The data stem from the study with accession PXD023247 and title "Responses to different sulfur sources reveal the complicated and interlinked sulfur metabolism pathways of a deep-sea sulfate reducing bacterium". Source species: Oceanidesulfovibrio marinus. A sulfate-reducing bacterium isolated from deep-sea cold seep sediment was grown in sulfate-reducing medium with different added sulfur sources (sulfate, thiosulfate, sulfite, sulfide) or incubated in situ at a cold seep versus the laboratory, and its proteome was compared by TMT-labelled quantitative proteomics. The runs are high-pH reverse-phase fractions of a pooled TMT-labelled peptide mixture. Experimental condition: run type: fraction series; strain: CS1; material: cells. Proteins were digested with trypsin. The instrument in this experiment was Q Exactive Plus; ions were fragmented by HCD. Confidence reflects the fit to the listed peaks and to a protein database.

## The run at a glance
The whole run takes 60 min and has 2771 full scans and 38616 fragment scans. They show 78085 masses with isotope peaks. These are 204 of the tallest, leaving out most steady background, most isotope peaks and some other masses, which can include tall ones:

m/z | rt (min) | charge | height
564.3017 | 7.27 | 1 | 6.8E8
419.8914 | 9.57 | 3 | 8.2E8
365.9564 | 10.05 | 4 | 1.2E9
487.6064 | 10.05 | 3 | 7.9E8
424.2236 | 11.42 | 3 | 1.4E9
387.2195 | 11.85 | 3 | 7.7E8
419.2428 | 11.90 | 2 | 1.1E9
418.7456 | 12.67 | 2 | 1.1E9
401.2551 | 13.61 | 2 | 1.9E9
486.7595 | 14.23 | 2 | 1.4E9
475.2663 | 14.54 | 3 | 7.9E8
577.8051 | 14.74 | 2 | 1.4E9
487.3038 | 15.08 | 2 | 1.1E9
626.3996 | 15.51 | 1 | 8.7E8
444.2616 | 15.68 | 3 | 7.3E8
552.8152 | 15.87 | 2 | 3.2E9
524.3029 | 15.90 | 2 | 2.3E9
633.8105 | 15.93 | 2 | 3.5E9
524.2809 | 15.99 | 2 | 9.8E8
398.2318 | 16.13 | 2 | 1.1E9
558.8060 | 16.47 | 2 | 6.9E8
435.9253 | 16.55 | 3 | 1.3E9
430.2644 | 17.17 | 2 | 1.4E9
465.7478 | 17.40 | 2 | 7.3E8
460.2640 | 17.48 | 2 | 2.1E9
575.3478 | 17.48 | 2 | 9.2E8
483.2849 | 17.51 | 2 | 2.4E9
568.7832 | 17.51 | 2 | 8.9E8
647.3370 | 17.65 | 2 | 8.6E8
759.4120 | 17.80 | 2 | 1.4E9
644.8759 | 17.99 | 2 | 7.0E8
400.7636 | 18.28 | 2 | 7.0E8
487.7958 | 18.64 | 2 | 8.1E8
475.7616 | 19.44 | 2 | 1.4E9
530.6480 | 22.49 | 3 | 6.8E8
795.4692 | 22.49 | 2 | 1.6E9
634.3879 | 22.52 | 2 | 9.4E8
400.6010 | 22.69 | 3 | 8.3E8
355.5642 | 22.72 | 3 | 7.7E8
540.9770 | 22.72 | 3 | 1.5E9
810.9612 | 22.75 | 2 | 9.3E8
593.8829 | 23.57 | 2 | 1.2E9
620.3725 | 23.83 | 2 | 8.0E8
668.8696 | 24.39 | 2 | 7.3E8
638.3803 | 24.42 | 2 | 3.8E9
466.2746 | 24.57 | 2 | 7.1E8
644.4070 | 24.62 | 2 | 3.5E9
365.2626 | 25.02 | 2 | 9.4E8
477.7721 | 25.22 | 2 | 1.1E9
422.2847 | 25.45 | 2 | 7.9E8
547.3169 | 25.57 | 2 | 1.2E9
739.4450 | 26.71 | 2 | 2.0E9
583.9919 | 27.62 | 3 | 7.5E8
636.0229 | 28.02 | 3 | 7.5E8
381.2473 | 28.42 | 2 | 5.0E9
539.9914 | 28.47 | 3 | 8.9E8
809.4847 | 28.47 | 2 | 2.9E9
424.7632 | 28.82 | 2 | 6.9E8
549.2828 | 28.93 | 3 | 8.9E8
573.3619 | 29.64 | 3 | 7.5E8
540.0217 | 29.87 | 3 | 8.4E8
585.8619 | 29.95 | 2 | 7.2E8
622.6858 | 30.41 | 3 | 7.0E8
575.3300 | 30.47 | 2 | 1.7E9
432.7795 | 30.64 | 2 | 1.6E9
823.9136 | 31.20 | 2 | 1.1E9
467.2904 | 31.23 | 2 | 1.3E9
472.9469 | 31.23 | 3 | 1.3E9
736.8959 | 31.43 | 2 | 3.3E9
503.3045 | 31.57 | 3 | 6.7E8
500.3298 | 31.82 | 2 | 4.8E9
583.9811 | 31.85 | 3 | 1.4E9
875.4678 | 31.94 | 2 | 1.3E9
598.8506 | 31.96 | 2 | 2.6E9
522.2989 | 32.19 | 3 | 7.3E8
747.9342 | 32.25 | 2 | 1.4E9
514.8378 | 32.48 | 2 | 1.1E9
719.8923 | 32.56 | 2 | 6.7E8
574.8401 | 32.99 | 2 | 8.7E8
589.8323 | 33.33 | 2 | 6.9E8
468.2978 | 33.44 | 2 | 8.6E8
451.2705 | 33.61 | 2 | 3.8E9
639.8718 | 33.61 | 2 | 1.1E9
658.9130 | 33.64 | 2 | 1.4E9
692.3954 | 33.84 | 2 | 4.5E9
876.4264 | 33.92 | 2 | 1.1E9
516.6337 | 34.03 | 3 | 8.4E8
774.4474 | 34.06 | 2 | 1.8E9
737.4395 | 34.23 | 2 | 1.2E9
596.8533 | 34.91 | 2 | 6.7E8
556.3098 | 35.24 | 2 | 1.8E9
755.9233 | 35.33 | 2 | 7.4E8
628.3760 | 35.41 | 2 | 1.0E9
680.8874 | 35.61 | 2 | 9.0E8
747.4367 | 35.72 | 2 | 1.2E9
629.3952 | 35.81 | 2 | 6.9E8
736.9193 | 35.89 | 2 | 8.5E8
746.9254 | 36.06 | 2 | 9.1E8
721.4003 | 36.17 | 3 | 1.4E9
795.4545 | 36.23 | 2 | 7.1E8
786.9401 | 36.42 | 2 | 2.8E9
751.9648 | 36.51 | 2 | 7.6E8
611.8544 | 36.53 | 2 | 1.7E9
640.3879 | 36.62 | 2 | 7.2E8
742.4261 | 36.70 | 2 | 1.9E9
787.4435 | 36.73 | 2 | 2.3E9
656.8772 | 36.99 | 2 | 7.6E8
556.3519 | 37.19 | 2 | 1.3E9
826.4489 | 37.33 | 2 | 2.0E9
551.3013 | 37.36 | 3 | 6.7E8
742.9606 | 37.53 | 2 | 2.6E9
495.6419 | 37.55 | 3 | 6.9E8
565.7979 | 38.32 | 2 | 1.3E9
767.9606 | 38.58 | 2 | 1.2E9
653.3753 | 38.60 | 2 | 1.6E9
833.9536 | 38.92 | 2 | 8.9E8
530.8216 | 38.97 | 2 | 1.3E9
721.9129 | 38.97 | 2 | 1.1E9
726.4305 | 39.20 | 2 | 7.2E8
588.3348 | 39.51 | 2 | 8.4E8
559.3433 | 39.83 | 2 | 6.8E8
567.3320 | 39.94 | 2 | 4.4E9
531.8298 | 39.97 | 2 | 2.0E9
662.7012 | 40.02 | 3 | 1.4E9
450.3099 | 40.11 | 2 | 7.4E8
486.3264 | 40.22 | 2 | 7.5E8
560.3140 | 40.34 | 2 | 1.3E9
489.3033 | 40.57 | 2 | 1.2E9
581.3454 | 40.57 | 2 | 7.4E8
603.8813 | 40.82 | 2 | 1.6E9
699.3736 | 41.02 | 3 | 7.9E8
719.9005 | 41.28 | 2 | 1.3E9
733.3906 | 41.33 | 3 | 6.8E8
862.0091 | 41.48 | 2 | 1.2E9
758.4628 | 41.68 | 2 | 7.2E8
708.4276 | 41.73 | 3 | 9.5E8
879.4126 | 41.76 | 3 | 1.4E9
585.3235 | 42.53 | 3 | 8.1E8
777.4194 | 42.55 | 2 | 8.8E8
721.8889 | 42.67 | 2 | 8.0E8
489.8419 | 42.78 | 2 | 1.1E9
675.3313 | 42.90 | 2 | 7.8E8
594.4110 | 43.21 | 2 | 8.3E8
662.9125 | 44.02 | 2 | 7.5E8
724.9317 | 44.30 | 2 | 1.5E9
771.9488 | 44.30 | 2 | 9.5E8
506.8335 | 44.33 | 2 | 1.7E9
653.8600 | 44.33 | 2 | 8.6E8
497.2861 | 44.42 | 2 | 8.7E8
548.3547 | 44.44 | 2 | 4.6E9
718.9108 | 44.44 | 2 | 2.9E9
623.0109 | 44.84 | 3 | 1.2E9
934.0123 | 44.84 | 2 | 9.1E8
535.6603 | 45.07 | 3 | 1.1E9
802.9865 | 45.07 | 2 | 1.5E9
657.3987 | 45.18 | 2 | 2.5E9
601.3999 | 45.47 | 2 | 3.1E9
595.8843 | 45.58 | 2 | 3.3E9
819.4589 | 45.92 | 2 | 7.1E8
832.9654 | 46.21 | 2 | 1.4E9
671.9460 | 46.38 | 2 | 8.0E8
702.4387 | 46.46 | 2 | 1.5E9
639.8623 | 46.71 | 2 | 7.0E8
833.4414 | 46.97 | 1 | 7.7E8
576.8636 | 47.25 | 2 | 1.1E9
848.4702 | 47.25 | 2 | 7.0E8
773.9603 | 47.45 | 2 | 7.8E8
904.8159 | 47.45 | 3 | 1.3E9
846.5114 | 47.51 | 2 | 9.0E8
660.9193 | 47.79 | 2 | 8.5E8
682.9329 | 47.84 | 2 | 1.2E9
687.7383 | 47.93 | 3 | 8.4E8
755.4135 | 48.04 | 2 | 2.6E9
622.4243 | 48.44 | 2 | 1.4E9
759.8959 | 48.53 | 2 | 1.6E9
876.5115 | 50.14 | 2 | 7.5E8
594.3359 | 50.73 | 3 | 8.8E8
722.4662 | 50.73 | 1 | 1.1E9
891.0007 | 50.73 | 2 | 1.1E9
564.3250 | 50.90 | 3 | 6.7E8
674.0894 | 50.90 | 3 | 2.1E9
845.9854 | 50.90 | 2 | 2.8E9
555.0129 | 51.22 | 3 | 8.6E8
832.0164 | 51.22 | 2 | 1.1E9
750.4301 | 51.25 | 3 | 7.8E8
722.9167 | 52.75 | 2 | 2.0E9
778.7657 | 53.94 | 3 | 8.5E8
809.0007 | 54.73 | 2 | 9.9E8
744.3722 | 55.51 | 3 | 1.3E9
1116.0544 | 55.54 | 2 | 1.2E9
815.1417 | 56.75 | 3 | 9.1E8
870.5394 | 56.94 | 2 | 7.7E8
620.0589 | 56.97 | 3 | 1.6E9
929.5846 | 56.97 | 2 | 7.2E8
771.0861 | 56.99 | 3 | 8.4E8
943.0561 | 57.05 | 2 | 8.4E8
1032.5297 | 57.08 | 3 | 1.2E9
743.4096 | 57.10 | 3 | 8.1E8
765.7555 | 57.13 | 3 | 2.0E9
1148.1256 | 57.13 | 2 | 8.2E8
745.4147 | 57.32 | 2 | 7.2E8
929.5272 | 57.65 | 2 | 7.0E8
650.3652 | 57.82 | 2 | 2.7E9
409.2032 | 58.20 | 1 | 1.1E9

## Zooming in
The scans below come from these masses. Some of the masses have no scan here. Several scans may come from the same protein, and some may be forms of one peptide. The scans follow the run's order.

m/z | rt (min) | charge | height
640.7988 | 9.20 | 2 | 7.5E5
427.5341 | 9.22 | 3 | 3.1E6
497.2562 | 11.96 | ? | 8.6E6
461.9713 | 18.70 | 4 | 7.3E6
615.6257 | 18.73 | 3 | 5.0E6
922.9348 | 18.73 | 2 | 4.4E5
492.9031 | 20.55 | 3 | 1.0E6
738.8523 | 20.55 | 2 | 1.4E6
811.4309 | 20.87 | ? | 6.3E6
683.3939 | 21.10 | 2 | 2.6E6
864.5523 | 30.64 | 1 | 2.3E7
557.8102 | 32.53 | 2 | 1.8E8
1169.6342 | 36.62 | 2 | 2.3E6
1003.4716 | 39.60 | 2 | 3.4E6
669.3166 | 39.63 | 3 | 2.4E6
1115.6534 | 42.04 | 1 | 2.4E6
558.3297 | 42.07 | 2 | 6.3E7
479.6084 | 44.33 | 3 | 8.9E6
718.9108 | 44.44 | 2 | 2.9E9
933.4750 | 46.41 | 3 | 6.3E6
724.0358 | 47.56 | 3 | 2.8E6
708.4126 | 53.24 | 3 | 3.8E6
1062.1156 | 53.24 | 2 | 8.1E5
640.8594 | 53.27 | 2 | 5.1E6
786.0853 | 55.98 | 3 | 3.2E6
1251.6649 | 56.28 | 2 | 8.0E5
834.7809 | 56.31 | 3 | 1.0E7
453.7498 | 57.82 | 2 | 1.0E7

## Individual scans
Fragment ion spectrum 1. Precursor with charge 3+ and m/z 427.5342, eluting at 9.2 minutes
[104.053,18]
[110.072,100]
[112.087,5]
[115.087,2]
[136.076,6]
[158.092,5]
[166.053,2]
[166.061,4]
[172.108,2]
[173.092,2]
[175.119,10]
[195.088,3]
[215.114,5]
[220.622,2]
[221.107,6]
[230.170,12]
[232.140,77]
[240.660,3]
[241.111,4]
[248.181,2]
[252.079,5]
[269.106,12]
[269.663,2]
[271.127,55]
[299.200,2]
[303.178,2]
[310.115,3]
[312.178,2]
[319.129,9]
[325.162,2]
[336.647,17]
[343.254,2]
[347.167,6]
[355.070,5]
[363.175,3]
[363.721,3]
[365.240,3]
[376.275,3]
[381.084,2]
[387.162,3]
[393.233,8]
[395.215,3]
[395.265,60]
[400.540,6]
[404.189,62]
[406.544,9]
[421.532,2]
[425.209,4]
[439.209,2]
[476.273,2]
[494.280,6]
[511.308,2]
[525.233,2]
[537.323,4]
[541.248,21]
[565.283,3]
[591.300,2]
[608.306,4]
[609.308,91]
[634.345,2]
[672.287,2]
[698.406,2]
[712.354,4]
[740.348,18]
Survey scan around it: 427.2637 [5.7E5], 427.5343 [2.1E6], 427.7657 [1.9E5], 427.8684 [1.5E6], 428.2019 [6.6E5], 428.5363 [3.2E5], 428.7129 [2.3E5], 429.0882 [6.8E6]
Putative peptide: (+229.16)-YTDMHGDGR
Probability correct: 99%
Not ruled out: none close
Source protein: Periplasmic [NiFe] hydrogenase large subunit (DQK91_07035, A0A6P1ZIP9)
Peaks accounted for: 175.119: y1 | 232.140: y2 | 347.167: y3 | 404.189: y4 | 541.248: y5 | 271.127: y5++ | 672.287: y6 | 336.647: y6++ | 393.233: b1 | 494.280: b2 | 609.308: b3 | 740.348: b4 | 439.209: b5++ | 525.233: b7++ | 158.092: y1-NH3 | 215.114: y2-NH3 | 387.162: y4-NH3 | 476.273: b2-H2O | 591.300: b3-H2O | 365.240: a1 | 712.354: a4 | 421.532: p-H2O+++ | 195.088: internal HG | 241.111: internal MH-CO | 269.106: internal MH | 310.115: internal HGD | 104.053: M immonium | 110.072: H immonium | 112.087: R-NH3 immonium | 136.076: Y immonium | 230.170: intact tag

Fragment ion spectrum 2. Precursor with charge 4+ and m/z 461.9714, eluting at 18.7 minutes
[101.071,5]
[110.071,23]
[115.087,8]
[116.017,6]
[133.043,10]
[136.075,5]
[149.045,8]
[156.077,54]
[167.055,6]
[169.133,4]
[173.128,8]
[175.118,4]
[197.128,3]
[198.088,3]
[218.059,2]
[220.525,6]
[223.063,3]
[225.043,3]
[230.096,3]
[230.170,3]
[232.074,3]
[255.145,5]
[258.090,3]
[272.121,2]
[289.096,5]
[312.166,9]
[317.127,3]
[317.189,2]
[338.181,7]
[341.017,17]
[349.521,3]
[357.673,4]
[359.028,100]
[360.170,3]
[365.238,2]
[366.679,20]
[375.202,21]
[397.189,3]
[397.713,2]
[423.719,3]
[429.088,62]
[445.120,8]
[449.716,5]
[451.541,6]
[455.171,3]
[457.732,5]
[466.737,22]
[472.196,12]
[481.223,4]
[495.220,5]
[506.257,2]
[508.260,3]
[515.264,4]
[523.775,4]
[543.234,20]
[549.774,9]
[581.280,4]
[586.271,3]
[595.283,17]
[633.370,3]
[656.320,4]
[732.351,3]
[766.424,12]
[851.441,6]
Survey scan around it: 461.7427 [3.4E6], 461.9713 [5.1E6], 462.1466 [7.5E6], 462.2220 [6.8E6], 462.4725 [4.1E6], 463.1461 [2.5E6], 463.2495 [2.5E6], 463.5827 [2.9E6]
Putative peptide: (+229.16)-TVHSYDPC(+57.02)IAC(+57.02)GVH
Probability correct: 99%
Not ruled out: none close
Source protein: Periplasmic [NiFe] hydrogenase large subunit (DQK91_07035, A0A6P1ZIP9)
Peaks accounted for: 156.077: y1 | 255.145: y2 | 312.166: y3 | 472.196: y4 | 543.234: y5 | 272.121: y5++ | 656.320: y6 | 466.737: b6++ | 515.264: b7++ | 595.283: b8++ | 457.732: b6-H2O++ | 506.257: b7-H2O++ | 586.271: b8-H2O++ | 289.096: internal AC(+57.02)G | 317.127: internal C(+57.02)GV | 110.071: H immonium | 133.043: C(cam) immonium | 136.075: Y immonium | 230.170: intact tag

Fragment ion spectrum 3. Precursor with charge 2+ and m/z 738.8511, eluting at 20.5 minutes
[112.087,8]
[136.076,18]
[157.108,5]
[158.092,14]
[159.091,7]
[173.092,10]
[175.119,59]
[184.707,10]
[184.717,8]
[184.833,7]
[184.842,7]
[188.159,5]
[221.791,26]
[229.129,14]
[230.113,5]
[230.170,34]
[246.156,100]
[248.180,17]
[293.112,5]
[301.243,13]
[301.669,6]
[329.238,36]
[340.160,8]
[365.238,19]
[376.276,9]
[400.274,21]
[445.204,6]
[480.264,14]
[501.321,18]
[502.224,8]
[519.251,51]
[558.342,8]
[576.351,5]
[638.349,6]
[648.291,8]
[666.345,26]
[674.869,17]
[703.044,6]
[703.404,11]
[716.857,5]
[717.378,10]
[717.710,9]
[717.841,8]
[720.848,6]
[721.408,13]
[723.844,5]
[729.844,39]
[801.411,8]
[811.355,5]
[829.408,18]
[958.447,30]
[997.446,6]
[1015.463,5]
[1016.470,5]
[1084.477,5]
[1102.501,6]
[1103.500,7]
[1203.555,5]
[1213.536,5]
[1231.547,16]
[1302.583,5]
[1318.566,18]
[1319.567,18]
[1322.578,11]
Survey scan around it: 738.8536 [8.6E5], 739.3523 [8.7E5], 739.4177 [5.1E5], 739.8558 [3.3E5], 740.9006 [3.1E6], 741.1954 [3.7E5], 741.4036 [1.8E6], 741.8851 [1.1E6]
Putative peptide: (+229.16)-YSWYEGSEAR
Probability correct: 99%
Not ruled out: none close
Source protein: Periplasmic [NiFe] hydrogenase large subunit (DQK91_07035, A0A6P1ZIP9)
Peaks accounted for: 175.119: y1 | 246.156: y2 | 519.251: y5 | 648.291: y6 | 811.355: y7 | 997.446: y8 | 1084.477: y9 | 480.264: b2 | 666.345: b3 | 829.408: b4 | 958.447: b5 | 1015.463: b6 | 1102.501: b7 | 1231.547: b8 | 1302.583: b9 | 157.108: y1-H2O | 158.092: y1-NH3 | 229.129: y2-NH3 | 445.204: y4-NH3 | 502.224: y5-NH3 | 1213.536: b8-H2O | 365.238: a1 | 638.349: a3 | 801.411: a4 | 1203.555: a8 | 729.844: p-H2O++ | 293.112: internal YE | 112.087: R-NH3 immonium | 136.076: Y immonium | 159.091: W immonium | 230.170: intact tag | 1016.470: b6 M+1 | 1103.500: b7 M+1

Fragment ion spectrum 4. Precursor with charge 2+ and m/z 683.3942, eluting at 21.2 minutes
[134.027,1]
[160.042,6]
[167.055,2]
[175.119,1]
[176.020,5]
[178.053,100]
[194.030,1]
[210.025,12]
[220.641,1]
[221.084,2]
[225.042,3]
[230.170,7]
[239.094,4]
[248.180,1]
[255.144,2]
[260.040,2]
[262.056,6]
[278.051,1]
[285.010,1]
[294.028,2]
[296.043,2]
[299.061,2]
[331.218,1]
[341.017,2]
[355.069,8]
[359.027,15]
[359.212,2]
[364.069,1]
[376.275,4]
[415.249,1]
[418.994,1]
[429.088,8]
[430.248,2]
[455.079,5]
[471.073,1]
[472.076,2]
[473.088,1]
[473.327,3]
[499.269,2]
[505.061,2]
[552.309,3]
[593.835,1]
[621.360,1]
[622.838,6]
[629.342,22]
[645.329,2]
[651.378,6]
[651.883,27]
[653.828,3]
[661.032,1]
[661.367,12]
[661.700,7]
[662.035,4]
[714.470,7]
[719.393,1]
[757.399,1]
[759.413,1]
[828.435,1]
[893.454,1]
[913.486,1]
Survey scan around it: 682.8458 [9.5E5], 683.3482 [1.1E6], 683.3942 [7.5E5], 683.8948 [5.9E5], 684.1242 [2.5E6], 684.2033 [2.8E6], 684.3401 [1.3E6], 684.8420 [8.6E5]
Putative peptide: not identified

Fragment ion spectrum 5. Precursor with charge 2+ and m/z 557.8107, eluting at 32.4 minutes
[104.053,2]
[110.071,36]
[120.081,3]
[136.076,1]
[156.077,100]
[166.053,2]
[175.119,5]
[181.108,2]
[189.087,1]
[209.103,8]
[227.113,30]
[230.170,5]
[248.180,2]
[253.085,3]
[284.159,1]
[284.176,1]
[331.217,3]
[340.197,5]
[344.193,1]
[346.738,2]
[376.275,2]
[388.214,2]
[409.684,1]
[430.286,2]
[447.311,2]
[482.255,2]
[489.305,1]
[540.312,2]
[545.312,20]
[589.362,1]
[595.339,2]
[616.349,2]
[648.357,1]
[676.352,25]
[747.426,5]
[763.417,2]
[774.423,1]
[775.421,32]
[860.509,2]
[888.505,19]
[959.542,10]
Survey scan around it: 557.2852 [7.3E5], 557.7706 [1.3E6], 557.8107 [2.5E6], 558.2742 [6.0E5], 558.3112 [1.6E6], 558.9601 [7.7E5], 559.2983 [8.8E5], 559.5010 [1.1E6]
Putative peptide: (+229.16)-TVDMVLAH
Probability correct: 99%
Not ruled out: none close
Source protein: Periplasmic [NiFe] hydrogenase large subunit (DQK91_07035, A0A6P1ZIP9)
Peaks accounted for: 156.077: y1 | 227.113: y2 | 340.197: y3 | 331.217: b1 | 430.286: b2 | 545.312: b3 | 676.352: b4 | 775.421: b5 | 888.505: b6 | 959.542: b7 | 209.103: y2-H2O | 648.357: a4 | 747.426: a5 | 860.509: a6 | 104.053: M immonium | 110.071: H immonium | 230.170: intact tag

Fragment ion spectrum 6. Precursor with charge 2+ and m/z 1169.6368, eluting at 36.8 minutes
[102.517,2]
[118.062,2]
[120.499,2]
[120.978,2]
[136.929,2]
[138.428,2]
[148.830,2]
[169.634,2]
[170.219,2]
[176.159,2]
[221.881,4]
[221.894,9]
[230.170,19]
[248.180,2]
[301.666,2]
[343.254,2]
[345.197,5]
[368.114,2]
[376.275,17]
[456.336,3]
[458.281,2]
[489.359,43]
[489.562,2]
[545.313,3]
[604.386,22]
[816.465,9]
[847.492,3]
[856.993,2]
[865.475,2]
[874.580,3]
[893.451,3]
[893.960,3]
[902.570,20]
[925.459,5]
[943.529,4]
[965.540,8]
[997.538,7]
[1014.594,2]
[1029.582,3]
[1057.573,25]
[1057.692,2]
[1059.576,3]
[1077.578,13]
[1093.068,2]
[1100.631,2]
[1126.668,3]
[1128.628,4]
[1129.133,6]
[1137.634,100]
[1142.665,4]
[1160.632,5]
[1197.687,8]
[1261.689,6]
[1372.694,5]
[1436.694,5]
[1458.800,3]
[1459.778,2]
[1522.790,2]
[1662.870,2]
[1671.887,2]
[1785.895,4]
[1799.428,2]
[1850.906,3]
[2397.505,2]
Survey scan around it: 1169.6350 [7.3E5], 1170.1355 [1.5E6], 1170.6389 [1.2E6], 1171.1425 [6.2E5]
Putative peptide: (+229.16)-DLSK(+229.16)PM(+15.99)DFNPDDIK(+229.16)
Probability correct: 99%
Not ruled out: none close
Source protein: Periplasmic [NiFe] hydrogenase large subunit (DQK91_07035, A0A6P1ZIP9)
Peaks accounted for: 376.275: y1 | 489.359: y2 | 604.386: y3 | 816.465: y5 | 1077.578: y7 | 1436.694: y10 | 997.538: y13++ | 345.197: b1 | 458.281: b2 | 545.313: b3 | 902.570: b4 | 1261.689: b7 | 1522.790: b9 | 925.459: b12++ | 1372.694: y10-CH4SO | 965.540: y13-CH4SO++ | 1197.687: b7-CH4SO | 1458.800: b9-CH4SO | 1785.895: b12-CH4SO | 874.580: a4 | 1137.634: p-CH4SO++ | 1160.632: p-H2O++ | 230.170: intact tag

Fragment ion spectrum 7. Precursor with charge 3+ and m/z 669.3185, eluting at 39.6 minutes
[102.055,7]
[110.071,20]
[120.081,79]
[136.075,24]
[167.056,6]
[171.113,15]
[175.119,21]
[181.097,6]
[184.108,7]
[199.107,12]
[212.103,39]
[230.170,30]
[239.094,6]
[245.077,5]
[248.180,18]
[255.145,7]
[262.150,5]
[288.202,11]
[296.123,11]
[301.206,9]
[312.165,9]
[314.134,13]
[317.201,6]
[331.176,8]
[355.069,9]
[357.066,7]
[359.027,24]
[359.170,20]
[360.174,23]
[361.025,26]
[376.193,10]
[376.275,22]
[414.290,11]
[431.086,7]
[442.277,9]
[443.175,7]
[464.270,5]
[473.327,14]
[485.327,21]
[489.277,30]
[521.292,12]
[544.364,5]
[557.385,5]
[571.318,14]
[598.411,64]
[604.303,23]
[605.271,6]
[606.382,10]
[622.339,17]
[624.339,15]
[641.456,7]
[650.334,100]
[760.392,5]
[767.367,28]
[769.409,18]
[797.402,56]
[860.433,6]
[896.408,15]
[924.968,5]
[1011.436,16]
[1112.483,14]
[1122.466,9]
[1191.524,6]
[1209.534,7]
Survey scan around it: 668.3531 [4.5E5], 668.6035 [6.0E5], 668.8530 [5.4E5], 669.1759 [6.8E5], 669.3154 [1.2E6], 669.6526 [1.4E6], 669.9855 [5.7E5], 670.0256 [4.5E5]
Putative peptide: (+229.16)-SFGEFPTDEYDLNSR
Probability correct: 99%
Not ruled out: none close
Source protein: Periplasmic [NiFe] hydrogenase large subunit (DQK91_07035, A0A6P1ZIP9)
Peaks accounted for: 175.119: y1 | 262.150: y2 | 376.193: y3 | 489.277: y4 | 604.303: y5 | 767.367: y6 | 896.408: y7 | 1011.436: y8 | 1112.483: y9 | 1209.534: y10 | 605.271: y10++ | 317.201: b1 | 464.270: b2 | 521.292: b3 | 650.334: b4 | 797.402: b5 | 359.170: y3-NH3 | 1191.524: y10-H2O | 622.339: a4 | 769.409: a5 | 171.113: internal PT-CO | 181.097: internal PT-H2O | 199.107: internal PT | 245.077: internal DE | 296.123: internal PTD-H2O | 314.134: internal PTD | 443.175: internal PTDE | 102.055: E immonium | 120.081: F immonium | 136.075: Y immonium | 230.170: intact tag

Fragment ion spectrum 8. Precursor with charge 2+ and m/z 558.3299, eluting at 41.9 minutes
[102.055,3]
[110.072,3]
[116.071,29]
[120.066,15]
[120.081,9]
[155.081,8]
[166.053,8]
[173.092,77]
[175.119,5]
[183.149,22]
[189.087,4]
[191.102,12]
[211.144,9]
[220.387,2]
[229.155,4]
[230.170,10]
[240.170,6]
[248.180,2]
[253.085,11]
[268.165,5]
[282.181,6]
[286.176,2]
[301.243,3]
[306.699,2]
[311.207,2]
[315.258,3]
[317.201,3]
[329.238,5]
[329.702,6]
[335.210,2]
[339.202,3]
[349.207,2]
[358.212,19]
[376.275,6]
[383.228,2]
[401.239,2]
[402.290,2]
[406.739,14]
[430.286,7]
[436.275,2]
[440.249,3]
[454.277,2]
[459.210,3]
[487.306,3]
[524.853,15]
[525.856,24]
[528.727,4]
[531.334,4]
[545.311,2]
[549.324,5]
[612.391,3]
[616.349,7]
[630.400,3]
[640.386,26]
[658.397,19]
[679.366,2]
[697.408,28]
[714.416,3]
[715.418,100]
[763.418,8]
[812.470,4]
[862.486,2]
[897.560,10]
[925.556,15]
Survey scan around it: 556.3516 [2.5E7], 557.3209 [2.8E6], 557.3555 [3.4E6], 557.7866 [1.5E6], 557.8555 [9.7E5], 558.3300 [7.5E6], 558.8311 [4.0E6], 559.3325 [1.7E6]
Putative peptide: (+229.16)-SIEVGPLAT
Probability correct: 99%
Not ruled out: none close
Source protein: Periplasmic [NiFe] hydrogenase large subunit (DQK91_07035, A0A6P1ZIP9)
Peaks accounted for: 120.066: y1 | 191.102: y2 | 401.239: y4 | 317.201: b1 | 430.286: b2 | 658.397: b4 | 715.418: b5 | 812.470: b6 | 925.556: b7 | 102.055: y1-H2O | 173.092: y2-H2O | 286.176: y3-H2O | 383.228: y4-H2O | 440.249: y5-H2O | 640.386: b4-H2O | 697.408: b5-H2O | 402.290: a2 | 531.334: a3 | 630.400: a4 | 897.560: a7 | 549.324: p-H2O++ | 155.081: internal GP | 183.149: internal PL-CO | 211.144: internal PL | 268.165: internal GPL | 282.181: internal PLA | 339.202: internal GPLA | 230.170: intact tag

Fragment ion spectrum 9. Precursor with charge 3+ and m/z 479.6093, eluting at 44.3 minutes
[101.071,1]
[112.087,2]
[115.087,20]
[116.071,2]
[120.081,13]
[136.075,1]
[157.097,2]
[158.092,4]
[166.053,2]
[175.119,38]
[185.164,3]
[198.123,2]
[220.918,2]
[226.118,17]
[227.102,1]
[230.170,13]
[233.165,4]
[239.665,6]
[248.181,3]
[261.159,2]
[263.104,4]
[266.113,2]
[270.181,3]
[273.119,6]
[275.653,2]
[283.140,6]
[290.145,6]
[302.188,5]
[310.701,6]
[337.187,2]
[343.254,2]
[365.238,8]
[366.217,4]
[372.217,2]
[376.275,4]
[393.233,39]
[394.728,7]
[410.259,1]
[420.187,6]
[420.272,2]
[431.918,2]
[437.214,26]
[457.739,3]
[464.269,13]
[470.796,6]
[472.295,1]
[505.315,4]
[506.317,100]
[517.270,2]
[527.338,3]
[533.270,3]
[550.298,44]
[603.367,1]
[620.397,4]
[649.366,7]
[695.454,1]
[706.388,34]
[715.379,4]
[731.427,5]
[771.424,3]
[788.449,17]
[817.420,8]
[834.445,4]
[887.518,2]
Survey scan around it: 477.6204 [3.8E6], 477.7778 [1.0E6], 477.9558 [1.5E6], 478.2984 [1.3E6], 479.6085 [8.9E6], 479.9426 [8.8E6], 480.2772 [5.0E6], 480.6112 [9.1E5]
Putative peptide: (+229.16)-YIPQGVLFDR
Probability correct: 99%
Not ruled out: none close
Source protein: Periplasmic [NiFe] hydrogenase large subunit (DQK91_07035, A0A6P1ZIP9)
Peaks accounted for: 175.119: y1 | 290.145: y2 | 437.214: y3 | 550.298: y4 | 275.653: y4++ | 649.366: y5 | 706.388: y6 | 834.445: y7 | 393.233: b1 | 506.317: b2 | 603.367: b3 | 731.427: b4 | 788.449: b5 | 887.518: b6 | 158.092: y1-NH3 | 273.119: y2-NH3 | 420.187: y3-NH3 | 533.270: y4-NH3 | 817.420: y7-NH3 | 457.739: y8-NH3++ | 771.424: b5-NH3 | 365.238: a1 | 157.097: internal GV | 198.123: internal PQ-CO | 226.118: internal PQ | 233.165: internal LF-CO | 261.159: internal LF | 263.104: internal FD | 270.181: internal GVL | 283.140: internal PQG | 101.071: Q immonium | 112.087: R-NH3 immonium | 120.081: F immonium | 136.075: Y immonium | 230.170: intact tag

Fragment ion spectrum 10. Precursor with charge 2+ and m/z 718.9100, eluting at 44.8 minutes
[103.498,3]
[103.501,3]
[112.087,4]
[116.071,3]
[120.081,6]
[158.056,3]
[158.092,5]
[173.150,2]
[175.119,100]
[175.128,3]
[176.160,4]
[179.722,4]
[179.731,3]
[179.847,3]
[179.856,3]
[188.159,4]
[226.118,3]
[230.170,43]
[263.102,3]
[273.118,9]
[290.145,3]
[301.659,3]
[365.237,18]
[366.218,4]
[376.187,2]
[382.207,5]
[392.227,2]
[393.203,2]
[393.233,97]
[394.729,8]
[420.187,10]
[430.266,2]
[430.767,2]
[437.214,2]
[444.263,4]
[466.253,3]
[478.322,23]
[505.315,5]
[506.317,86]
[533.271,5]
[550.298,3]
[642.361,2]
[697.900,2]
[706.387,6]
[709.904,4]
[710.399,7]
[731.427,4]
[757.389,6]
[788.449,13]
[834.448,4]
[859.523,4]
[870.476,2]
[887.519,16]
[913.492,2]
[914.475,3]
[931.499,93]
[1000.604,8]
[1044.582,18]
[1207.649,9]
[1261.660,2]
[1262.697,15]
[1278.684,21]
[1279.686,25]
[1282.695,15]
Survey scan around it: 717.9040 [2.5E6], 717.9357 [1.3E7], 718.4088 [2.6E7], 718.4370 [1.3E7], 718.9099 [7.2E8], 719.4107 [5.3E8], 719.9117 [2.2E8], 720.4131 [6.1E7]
Same neutral mass as scan 9, in a different charge state and at about the same time. The peaks in common include that scan's b5, b6, y1, y2, y3, y4, y6 and y7.
Putative peptide: (+229.16)-YIPQGVLFDR
Probability correct: 99%
Not ruled out: none close
Source protein: Periplasmic [NiFe] hydrogenase large subunit (DQK91_07035, A0A6P1ZIP9)
Peaks accounted for: 175.119: y1 | 290.145: y2 | 437.214: y3 | 550.298: y4 | 706.387: y6 | 834.448: y7 | 931.499: y8 | 466.253: y8++ | 1044.582: y9 | 393.233: b1 | 506.317: b2 | 731.427: b4 | 788.449: b5 | 887.519: b6 | 1000.604: b7 | 1262.697: b9 | 158.092: y1-NH3 | 273.118: y2-NH3 | 420.187: y3-NH3 | 533.271: y4-NH3 | 913.492: y8-H2O | 914.475: y8-NH3 | 365.237: a1 | 478.322: a2 | 859.523: a6 | 709.904: p-H2O++ | 710.399: p-NH3++ | 226.118: internal PQ | 263.102: internal FD | 376.187: internal LFD | 382.207: internal PQGV | 642.361: internal PQGVLF | 112.087: R-NH3 immonium | 120.081: F immonium | 230.170: intact tag

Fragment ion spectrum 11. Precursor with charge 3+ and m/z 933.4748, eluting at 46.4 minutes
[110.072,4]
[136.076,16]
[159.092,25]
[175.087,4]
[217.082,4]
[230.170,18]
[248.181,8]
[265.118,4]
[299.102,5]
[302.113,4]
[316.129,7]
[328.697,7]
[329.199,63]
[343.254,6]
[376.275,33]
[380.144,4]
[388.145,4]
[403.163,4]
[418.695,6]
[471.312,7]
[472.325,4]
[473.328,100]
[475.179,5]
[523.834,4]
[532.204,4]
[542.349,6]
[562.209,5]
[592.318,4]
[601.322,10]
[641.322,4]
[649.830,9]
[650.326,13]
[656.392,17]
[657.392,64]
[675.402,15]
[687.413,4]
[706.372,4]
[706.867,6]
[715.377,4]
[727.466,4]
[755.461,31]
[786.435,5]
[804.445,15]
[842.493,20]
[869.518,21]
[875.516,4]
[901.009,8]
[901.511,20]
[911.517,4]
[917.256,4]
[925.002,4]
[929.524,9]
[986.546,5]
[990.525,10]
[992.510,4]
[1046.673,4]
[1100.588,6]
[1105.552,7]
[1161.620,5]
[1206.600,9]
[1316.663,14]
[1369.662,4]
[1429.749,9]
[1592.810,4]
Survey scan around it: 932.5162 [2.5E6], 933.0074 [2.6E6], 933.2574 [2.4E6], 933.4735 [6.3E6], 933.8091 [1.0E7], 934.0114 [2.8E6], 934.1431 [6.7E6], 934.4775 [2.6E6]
Putative peptide: (+229.16)-LQANVSSGNTDLYTDWEW(+15.99)PK(+229.16)
Probability correct: 90%
Not ruled out: none close
Source protein: Periplasmic [NiFe] hydrogenase large subunit (DQK91_07035, A0A6P1ZIP9)
Peaks accounted for: 376.275: y1 | 473.328: y2 | 675.402: y3 | 804.445: y4 | 990.525: y5 | 1105.552: y6 | 1206.600: y7 | 1369.662: y8 | 343.254: b1 | 471.312: b2 | 542.349: b3 | 656.392: b4 | 755.461: b5 | 842.493: b6 | 929.524: b7 | 986.546: b8 | 1100.588: b9 | 1316.663: b11 | 1429.749: b12 | 1592.810: b13 | 657.392: y3-H2O | 786.435: y4-H2O | 911.517: b7-H2O | 727.466: a5 | 217.082: internal TD | 265.118: internal YT | 302.113: internal DW | 316.129: internal WE | 380.144: internal YTD | 388.145: internal GNTD | 403.163: internal TDW | 532.204: internal TDWE | 136.076: Y immonium | 159.092: W immonium | 230.170: intact tag

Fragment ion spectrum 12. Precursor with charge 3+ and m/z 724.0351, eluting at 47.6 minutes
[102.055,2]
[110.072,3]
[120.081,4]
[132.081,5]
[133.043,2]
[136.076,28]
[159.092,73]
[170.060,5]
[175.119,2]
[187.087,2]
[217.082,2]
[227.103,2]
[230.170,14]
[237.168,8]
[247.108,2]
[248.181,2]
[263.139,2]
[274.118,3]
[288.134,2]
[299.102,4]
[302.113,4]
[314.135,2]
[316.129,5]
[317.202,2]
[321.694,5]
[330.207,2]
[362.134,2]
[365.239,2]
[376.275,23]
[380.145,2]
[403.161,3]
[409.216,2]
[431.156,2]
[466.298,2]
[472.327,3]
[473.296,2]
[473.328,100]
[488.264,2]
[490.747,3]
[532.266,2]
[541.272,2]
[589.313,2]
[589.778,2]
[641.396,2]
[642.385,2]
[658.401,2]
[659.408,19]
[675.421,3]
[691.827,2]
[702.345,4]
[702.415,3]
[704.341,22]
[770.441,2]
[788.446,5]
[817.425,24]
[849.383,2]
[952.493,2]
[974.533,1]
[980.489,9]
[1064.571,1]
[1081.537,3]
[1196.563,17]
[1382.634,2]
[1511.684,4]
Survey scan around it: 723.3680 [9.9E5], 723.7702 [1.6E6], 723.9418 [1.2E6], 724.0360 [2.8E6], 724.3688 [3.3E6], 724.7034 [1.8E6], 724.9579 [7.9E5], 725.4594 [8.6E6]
Putative peptide: (+229.16)-SGNTDLYTDWEWPK(+229.16)
Probability correct: 99%
Not ruled out: none close
Source protein: Periplasmic [NiFe] hydrogenase large subunit (DQK91_07035, A0A6P1ZIP9)
Peaks accounted for: 376.275: y1 | 473.328: y2 | 237.168: y2++ | 659.408: y3 | 330.207: y3++ | 788.446: y4 | 974.533: y5 | 317.202: b1 | 488.264: b3 | 589.313: b4 | 704.341: b5 | 817.425: b6 | 980.489: b7 | 1081.537: b8 | 1196.563: b9 | 1382.634: b10 | 1511.684: b11 | 641.396: y3-H2O | 642.385: y3-NH3 | 321.694: y3-NH3++ | 770.441: y4-H2O | 952.493: a7 | 217.082: internal TD | 274.118: internal DW-CO | 288.134: internal WE-CO | 302.113: internal DW | 316.129: internal WE | 362.134: internal YTD-H2O | 380.145: internal YTD | 403.161: internal TDW | 431.156: internal DWE | 102.055: E immonium | 136.076: Y immonium | 159.092: W immonium | 230.170: intact tag

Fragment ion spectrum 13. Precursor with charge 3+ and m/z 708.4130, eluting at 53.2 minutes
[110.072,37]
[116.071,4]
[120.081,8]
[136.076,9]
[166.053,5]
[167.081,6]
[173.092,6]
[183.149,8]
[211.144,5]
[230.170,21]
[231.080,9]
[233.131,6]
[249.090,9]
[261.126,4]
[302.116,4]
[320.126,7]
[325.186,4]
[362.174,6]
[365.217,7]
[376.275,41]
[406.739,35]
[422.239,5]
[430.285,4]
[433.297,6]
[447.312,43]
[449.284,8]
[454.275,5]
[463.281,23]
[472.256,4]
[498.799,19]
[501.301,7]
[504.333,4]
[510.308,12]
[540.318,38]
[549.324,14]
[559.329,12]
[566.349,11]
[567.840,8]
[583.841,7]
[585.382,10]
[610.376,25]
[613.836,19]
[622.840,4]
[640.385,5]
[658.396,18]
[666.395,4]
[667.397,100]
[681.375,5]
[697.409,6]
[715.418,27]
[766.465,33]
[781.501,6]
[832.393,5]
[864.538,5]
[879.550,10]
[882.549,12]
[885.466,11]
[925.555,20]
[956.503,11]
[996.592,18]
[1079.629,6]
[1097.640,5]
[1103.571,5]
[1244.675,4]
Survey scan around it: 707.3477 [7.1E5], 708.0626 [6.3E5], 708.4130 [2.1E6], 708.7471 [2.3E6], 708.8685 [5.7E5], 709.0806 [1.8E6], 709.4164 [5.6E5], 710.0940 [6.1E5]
Relative to scan 8, this peptide measures about 1007.57 Da heavier. Shared peaks include scan 8's b2, b4, b5 and b7.
Putative peptide: (+229.16)-SIEVGPLATM(+15.99)LVGYAK(+229.16)
Probability correct: 99%
Not ruled out: none close
Source protein: Periplasmic [NiFe] hydrogenase large subunit (DQK91_07035, A0A6P1ZIP9)
Peaks accounted for: 376.275: y1 | 447.312: y2 | 610.376: y3 | 667.397: y4 | 766.465: y5 | 879.550: y6 | 430.285: b2 | 559.329: b3 | 658.396: b4 | 715.418: b5 | 925.555: b7 | 996.592: b8 | 1097.640: b9 | 1244.675: b10 | 640.385: b4-H2O | 697.409: b5-H2O | 1079.629: b9-H2O | 173.092: internal AT | 183.149: internal PL-CO | 211.144: internal PL | 231.080: internal TM(+15.99)-H2O | 233.131: internal M(+15.99)L-CO | 249.090: internal TM(+15.99) | 261.126: internal M(+15.99)L | 302.116: internal ATM(+15.99)-H2O | 320.126: internal ATM(+15.99) | 362.174: internal TM(+15.99)L | 136.076: Y immonium | 230.170: intact tag

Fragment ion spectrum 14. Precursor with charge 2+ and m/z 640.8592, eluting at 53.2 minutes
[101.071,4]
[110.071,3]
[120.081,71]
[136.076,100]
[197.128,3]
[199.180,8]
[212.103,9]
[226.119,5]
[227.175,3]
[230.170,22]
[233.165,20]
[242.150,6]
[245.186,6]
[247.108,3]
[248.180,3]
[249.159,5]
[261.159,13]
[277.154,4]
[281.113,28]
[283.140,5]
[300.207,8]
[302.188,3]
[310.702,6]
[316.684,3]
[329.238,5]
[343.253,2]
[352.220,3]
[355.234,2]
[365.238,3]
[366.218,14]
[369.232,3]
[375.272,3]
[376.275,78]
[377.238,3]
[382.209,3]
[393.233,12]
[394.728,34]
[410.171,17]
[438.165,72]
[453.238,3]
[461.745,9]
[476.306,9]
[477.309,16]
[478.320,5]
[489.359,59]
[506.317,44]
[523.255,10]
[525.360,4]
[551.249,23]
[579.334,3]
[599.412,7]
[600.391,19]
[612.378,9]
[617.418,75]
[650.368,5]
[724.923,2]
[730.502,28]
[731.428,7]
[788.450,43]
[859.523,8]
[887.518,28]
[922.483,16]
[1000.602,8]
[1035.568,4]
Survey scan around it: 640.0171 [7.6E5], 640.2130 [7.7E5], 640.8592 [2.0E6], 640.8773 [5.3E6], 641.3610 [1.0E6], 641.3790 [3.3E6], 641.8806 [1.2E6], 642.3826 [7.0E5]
Compared with scan 10, this peptide measures about 156.10 Da lighter. The peaks in common include that scan's b1, b2, b4, b5, b6 and b7. Moved by the same mass: that scan's y3 to 281.113 (y2 here).
Putative peptide: (+229.16)-YIPQGVLFD
Probability correct: 99%
Not ruled out: none close
Source protein: Periplasmic [NiFe] hydrogenase large subunit (DQK91_07035, A0A6P1ZIP9)
Peaks accounted for: 281.113: y2 | 393.233: b1 | 506.317: b2 | 731.428: b4 | 788.450: b5 | 887.518: b6 | 1000.602: b7 | 365.238: a1 | 478.320: a2 | 859.523: a6 | 283.140: internal PQG | 382.209: internal PQGV | 101.071: Q immonium | 120.081: F immonium | 136.076: Y immonium | 230.170: intact tag

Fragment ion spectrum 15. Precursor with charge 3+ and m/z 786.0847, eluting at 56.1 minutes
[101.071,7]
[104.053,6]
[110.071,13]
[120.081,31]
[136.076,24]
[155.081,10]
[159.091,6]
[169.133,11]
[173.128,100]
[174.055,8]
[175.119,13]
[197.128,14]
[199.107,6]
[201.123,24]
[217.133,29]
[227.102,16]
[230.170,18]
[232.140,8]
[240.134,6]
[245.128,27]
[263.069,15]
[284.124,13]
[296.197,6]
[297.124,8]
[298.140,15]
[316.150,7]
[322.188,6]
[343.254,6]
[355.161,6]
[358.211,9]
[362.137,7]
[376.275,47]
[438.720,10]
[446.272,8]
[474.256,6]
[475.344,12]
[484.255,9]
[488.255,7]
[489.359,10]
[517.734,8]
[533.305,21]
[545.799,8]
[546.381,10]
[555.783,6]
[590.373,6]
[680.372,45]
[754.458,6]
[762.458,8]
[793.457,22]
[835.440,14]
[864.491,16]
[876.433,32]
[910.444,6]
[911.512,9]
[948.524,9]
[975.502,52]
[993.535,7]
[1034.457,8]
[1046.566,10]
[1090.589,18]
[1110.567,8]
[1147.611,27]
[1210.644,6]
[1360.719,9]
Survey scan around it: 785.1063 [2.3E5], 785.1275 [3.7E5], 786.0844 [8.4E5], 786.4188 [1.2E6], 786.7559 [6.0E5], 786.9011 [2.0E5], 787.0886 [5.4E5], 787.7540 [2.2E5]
Putative peptide: TVDM(+15.99)VLAHLNVGPEALFSTLGR
Probability correct: 98%
Not ruled out: none close
Source protein: Periplasmic [NiFe] hydrogenase large subunit (DQK91_07035, A0A6P1ZIP9)
Peaks accounted for: 175.119: y1 | 232.140: y2 | 446.272: y4 | 533.305: y5 | 680.372: y6 | 793.457: y7 | 864.491: y8 | 993.535: y9 | 1090.589: y10 | 545.799: y10++ | 1147.611: y11 | 1360.719: y13 | 201.123: b2 | 316.150: b3 | 1110.567: b10 | 555.783: b10++ | 298.140: b3-H2O | 1046.566: b10-CH4SO | 173.128: a2 | 155.081: internal GP | 199.107: internal PE-CO | 227.102: internal PE | 263.069: internal DM(+15.99) | 284.124: internal GPE | 322.188: internal LAH | 355.161: internal GPEA | 362.137: internal VDM(+15.99) | 104.053: M immonium | 110.071: H immonium | 120.081: F immonium

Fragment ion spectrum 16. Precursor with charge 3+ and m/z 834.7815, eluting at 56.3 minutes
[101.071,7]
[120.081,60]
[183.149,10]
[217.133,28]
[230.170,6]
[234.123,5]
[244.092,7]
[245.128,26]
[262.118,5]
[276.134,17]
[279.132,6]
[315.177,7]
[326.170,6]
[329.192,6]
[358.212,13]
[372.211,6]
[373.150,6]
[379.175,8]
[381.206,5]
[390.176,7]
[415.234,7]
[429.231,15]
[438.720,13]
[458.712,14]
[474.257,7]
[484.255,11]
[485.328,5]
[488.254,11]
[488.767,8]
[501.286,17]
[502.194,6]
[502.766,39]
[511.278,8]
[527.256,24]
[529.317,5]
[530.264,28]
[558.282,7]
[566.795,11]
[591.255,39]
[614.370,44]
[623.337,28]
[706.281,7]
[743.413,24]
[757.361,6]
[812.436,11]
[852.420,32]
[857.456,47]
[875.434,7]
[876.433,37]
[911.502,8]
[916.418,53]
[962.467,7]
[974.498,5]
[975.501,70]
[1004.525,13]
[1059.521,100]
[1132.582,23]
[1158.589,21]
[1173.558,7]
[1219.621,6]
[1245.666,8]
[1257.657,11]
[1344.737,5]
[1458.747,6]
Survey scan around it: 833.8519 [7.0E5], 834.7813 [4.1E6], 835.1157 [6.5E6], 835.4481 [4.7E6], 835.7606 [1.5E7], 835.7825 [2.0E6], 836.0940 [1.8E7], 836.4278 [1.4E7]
Putative peptide: (+229.16)-DGVIENFQLVVPSTW(+31.99)NLGPR
Probability correct: 85%
Not ruled out: anything else [15%]
Source protein: Periplasmic [NiFe] hydrogenase large subunit (DQK91_07035, A0A6P1ZIP9)
Peaks accounted for: 329.192: y3 | 875.434: y7 | 962.467: y8 | 1059.521: y9 | 530.264: y9++ | 1158.589: y10 | 1257.657: y11 | 501.286: b3 | 614.370: b4 | 743.413: b5 | 857.456: b6 | 1004.525: b7 | 1132.582: b8 | 1245.666: b9 | 1344.737: b10 | 757.361: y6-NH3 | 390.176: internal NFQ | 101.071: Q immonium | 120.081: F immonium | 230.170: intact tag

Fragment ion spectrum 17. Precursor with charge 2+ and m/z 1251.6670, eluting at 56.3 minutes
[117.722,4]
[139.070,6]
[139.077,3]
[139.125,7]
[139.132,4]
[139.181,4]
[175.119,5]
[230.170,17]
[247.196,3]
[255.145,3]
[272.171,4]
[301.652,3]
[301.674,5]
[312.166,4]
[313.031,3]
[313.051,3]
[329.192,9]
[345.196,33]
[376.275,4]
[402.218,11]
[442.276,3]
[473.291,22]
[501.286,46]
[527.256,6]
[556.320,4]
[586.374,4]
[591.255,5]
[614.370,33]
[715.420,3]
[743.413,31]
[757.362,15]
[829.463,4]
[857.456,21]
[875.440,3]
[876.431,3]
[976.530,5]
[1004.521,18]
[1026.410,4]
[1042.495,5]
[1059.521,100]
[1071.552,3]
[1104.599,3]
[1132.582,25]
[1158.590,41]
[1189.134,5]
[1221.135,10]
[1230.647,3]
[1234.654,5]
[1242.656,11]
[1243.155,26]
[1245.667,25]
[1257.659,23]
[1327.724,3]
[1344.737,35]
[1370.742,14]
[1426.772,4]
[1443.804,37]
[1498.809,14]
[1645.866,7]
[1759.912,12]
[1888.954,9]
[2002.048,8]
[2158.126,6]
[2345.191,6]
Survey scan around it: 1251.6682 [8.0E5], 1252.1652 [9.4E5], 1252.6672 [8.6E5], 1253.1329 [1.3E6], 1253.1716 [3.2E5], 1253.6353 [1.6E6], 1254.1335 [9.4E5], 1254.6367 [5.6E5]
Same neutral mass as scan 16, in a different charge state and at about the same time. The peaks in common include scan 16's b8, b9, b10, y3, y7, y9, y10 and y11.
Putative peptide: (+229.16)-DGVIENFQLVVPSTW(+31.99)NLGPR
Probability correct: 90%
Not ruled out: none close
Source protein: Periplasmic [NiFe] hydrogenase large subunit (DQK91_07035, A0A6P1ZIP9)
Peaks accounted for: 175.119: y1 | 272.171: y2 | 329.192: y3 | 442.276: y4 | 556.320: y5 | 875.440: y7 | 1059.521: y9 | 1158.590: y10 | 1257.659: y11 | 1370.742: y12 | 1498.809: y13 | 1645.866: y14 | 1759.912: y15 | 1888.954: y16 | 2002.048: y17 | 2158.126: y19 | 345.196: b1 | 402.218: b2 | 501.286: b3 | 614.370: b4 | 743.413: b5 | 857.456: b6 | 1004.521: b7 | 1132.582: b8 | 1245.667: b9 | 1344.737: b10 | 1443.804: b11 | 255.145: y2-NH3 | 312.166: y3-NH3 | 757.362: y6-NH3 | 1042.495: y9-NH3 | 1426.772: b11-NH3 | 473.291: a3 | 586.374: a4 | 715.420: a5 | 829.463: a6 | 976.530: a7 | 1242.656: p-H2O++ | 1243.155: p-NH3++ | 230.170: intact tag

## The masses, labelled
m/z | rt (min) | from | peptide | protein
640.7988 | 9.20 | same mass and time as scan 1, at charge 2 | (+229.16)-YTDMHGDGR | Periplasmic [NiFe] hydrogenase large subunit (A0A6P1ZIP9)
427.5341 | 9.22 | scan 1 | (+229.16)-YTDMHGDGR | Periplasmic [NiFe] hydrogenase large subunit (A0A6P1ZIP9)
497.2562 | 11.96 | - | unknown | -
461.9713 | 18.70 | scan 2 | (+229.16)-TVHSYDPC(+57.02)IAC(+57.02)GVH | Periplasmic [NiFe] hydrogenase large subunit (A0A6P1ZIP9)
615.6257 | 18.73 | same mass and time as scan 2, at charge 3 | (+229.16)-TVHSYDPC(+57.02)IAC(+57.02)GVH | Periplasmic [NiFe] hydrogenase large subunit (A0A6P1ZIP9)
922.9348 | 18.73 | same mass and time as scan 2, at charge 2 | (+229.16)-TVHSYDPC(+57.02)IAC(+57.02)GVH | Periplasmic [NiFe] hydrogenase large subunit (A0A6P1ZIP9)
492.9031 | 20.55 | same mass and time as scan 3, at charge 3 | (+229.16)-YSWYEGSEAR | Periplasmic [NiFe] hydrogenase large subunit (A0A6P1ZIP9)
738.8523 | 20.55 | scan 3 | (+229.16)-YSWYEGSEAR | Periplasmic [NiFe] hydrogenase large subunit (A0A6P1ZIP9)
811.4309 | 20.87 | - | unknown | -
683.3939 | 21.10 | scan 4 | unknown | -
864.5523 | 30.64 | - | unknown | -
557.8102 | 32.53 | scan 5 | (+229.16)-TVDMVLAH | Periplasmic [NiFe] hydrogenase large subunit (A0A6P1ZIP9)
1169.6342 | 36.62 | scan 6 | (+229.16)-DLSK(+229.16)PM(+15.99)DFNPDDIK(+229.16) | Periplasmic [NiFe] hydrogenase large subunit (A0A6P1ZIP9)
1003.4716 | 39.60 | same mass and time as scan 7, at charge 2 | (+229.16)-SFGEFPTDEYDLNSR | Periplasmic [NiFe] hydrogenase large subunit (A0A6P1ZIP9)
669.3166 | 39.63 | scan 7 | (+229.16)-SFGEFPTDEYDLNSR | Periplasmic [NiFe] hydrogenase large subunit (A0A6P1ZIP9)
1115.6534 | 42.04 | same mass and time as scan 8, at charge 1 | (+229.16)-SIEVGPLAT | Periplasmic [NiFe] hydrogenase large subunit (A0A6P1ZIP9)
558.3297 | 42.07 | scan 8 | (+229.16)-SIEVGPLAT | Periplasmic [NiFe] hydrogenase large subunit (A0A6P1ZIP9)
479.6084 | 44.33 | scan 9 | (+229.16)-YIPQGVLFDR | Periplasmic [NiFe] hydrogenase large subunit (A0A6P1ZIP9)
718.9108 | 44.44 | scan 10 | (+229.16)-YIPQGVLFDR | Periplasmic [NiFe] hydrogenase large subunit (A0A6P1ZIP9)
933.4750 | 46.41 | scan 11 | (+229.16)-LQANVSSGNTDLYTDWEW(+15.99)PK(+229.16) | Periplasmic [NiFe] hydrogenase large subunit (A0A6P1ZIP9)
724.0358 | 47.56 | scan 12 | (+229.16)-SGNTDLYTDWEWPK(+229.16) | Periplasmic [NiFe] hydrogenase large subunit (A0A6P1ZIP9)
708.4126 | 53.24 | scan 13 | (+229.16)-SIEVGPLATM(+15.99)LVGYAK(+229.16) | Periplasmic [NiFe] hydrogenase large subunit (A0A6P1ZIP9)
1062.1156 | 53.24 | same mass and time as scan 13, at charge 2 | (+229.16)-SIEVGPLATM(+15.99)LVGYAK(+229.16) | Periplasmic [NiFe] hydrogenase large subunit (A0A6P1ZIP9)
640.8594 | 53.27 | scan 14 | (+229.16)-YIPQGVLFD | Periplasmic [NiFe] hydrogenase large subunit (A0A6P1ZIP9)
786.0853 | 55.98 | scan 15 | TVDM(+15.99)VLAHLNVGPEALFSTLGR | Periplasmic [NiFe] hydrogenase large subunit (A0A6P1ZIP9)
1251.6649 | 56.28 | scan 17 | (+229.16)-DGVIENFQLVVPSTW(+31.99)NLGPR | Periplasmic [NiFe] hydrogenase large subunit (A0A6P1ZIP9)
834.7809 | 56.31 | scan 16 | (+229.16)-DGVIENFQLVVPSTW(+31.99)NLGPR | Periplasmic [NiFe] hydrogenase large subunit (A0A6P1ZIP9)
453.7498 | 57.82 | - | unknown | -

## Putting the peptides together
- Scans 1, 2, 3, 5, 6, 7, 8, 9, 10, 11, 12, 13, 14, 15, 16 and 17: 14 peptides of Periplasmic [NiFe] hydrogenase large subunit (DQK91_07035, A0A6P1ZIP9). These scans cover residues 285-323, 328-337, 348-356, 369-384, 392-413, 435-454, 477-496 and 526-539 of its 554 residues.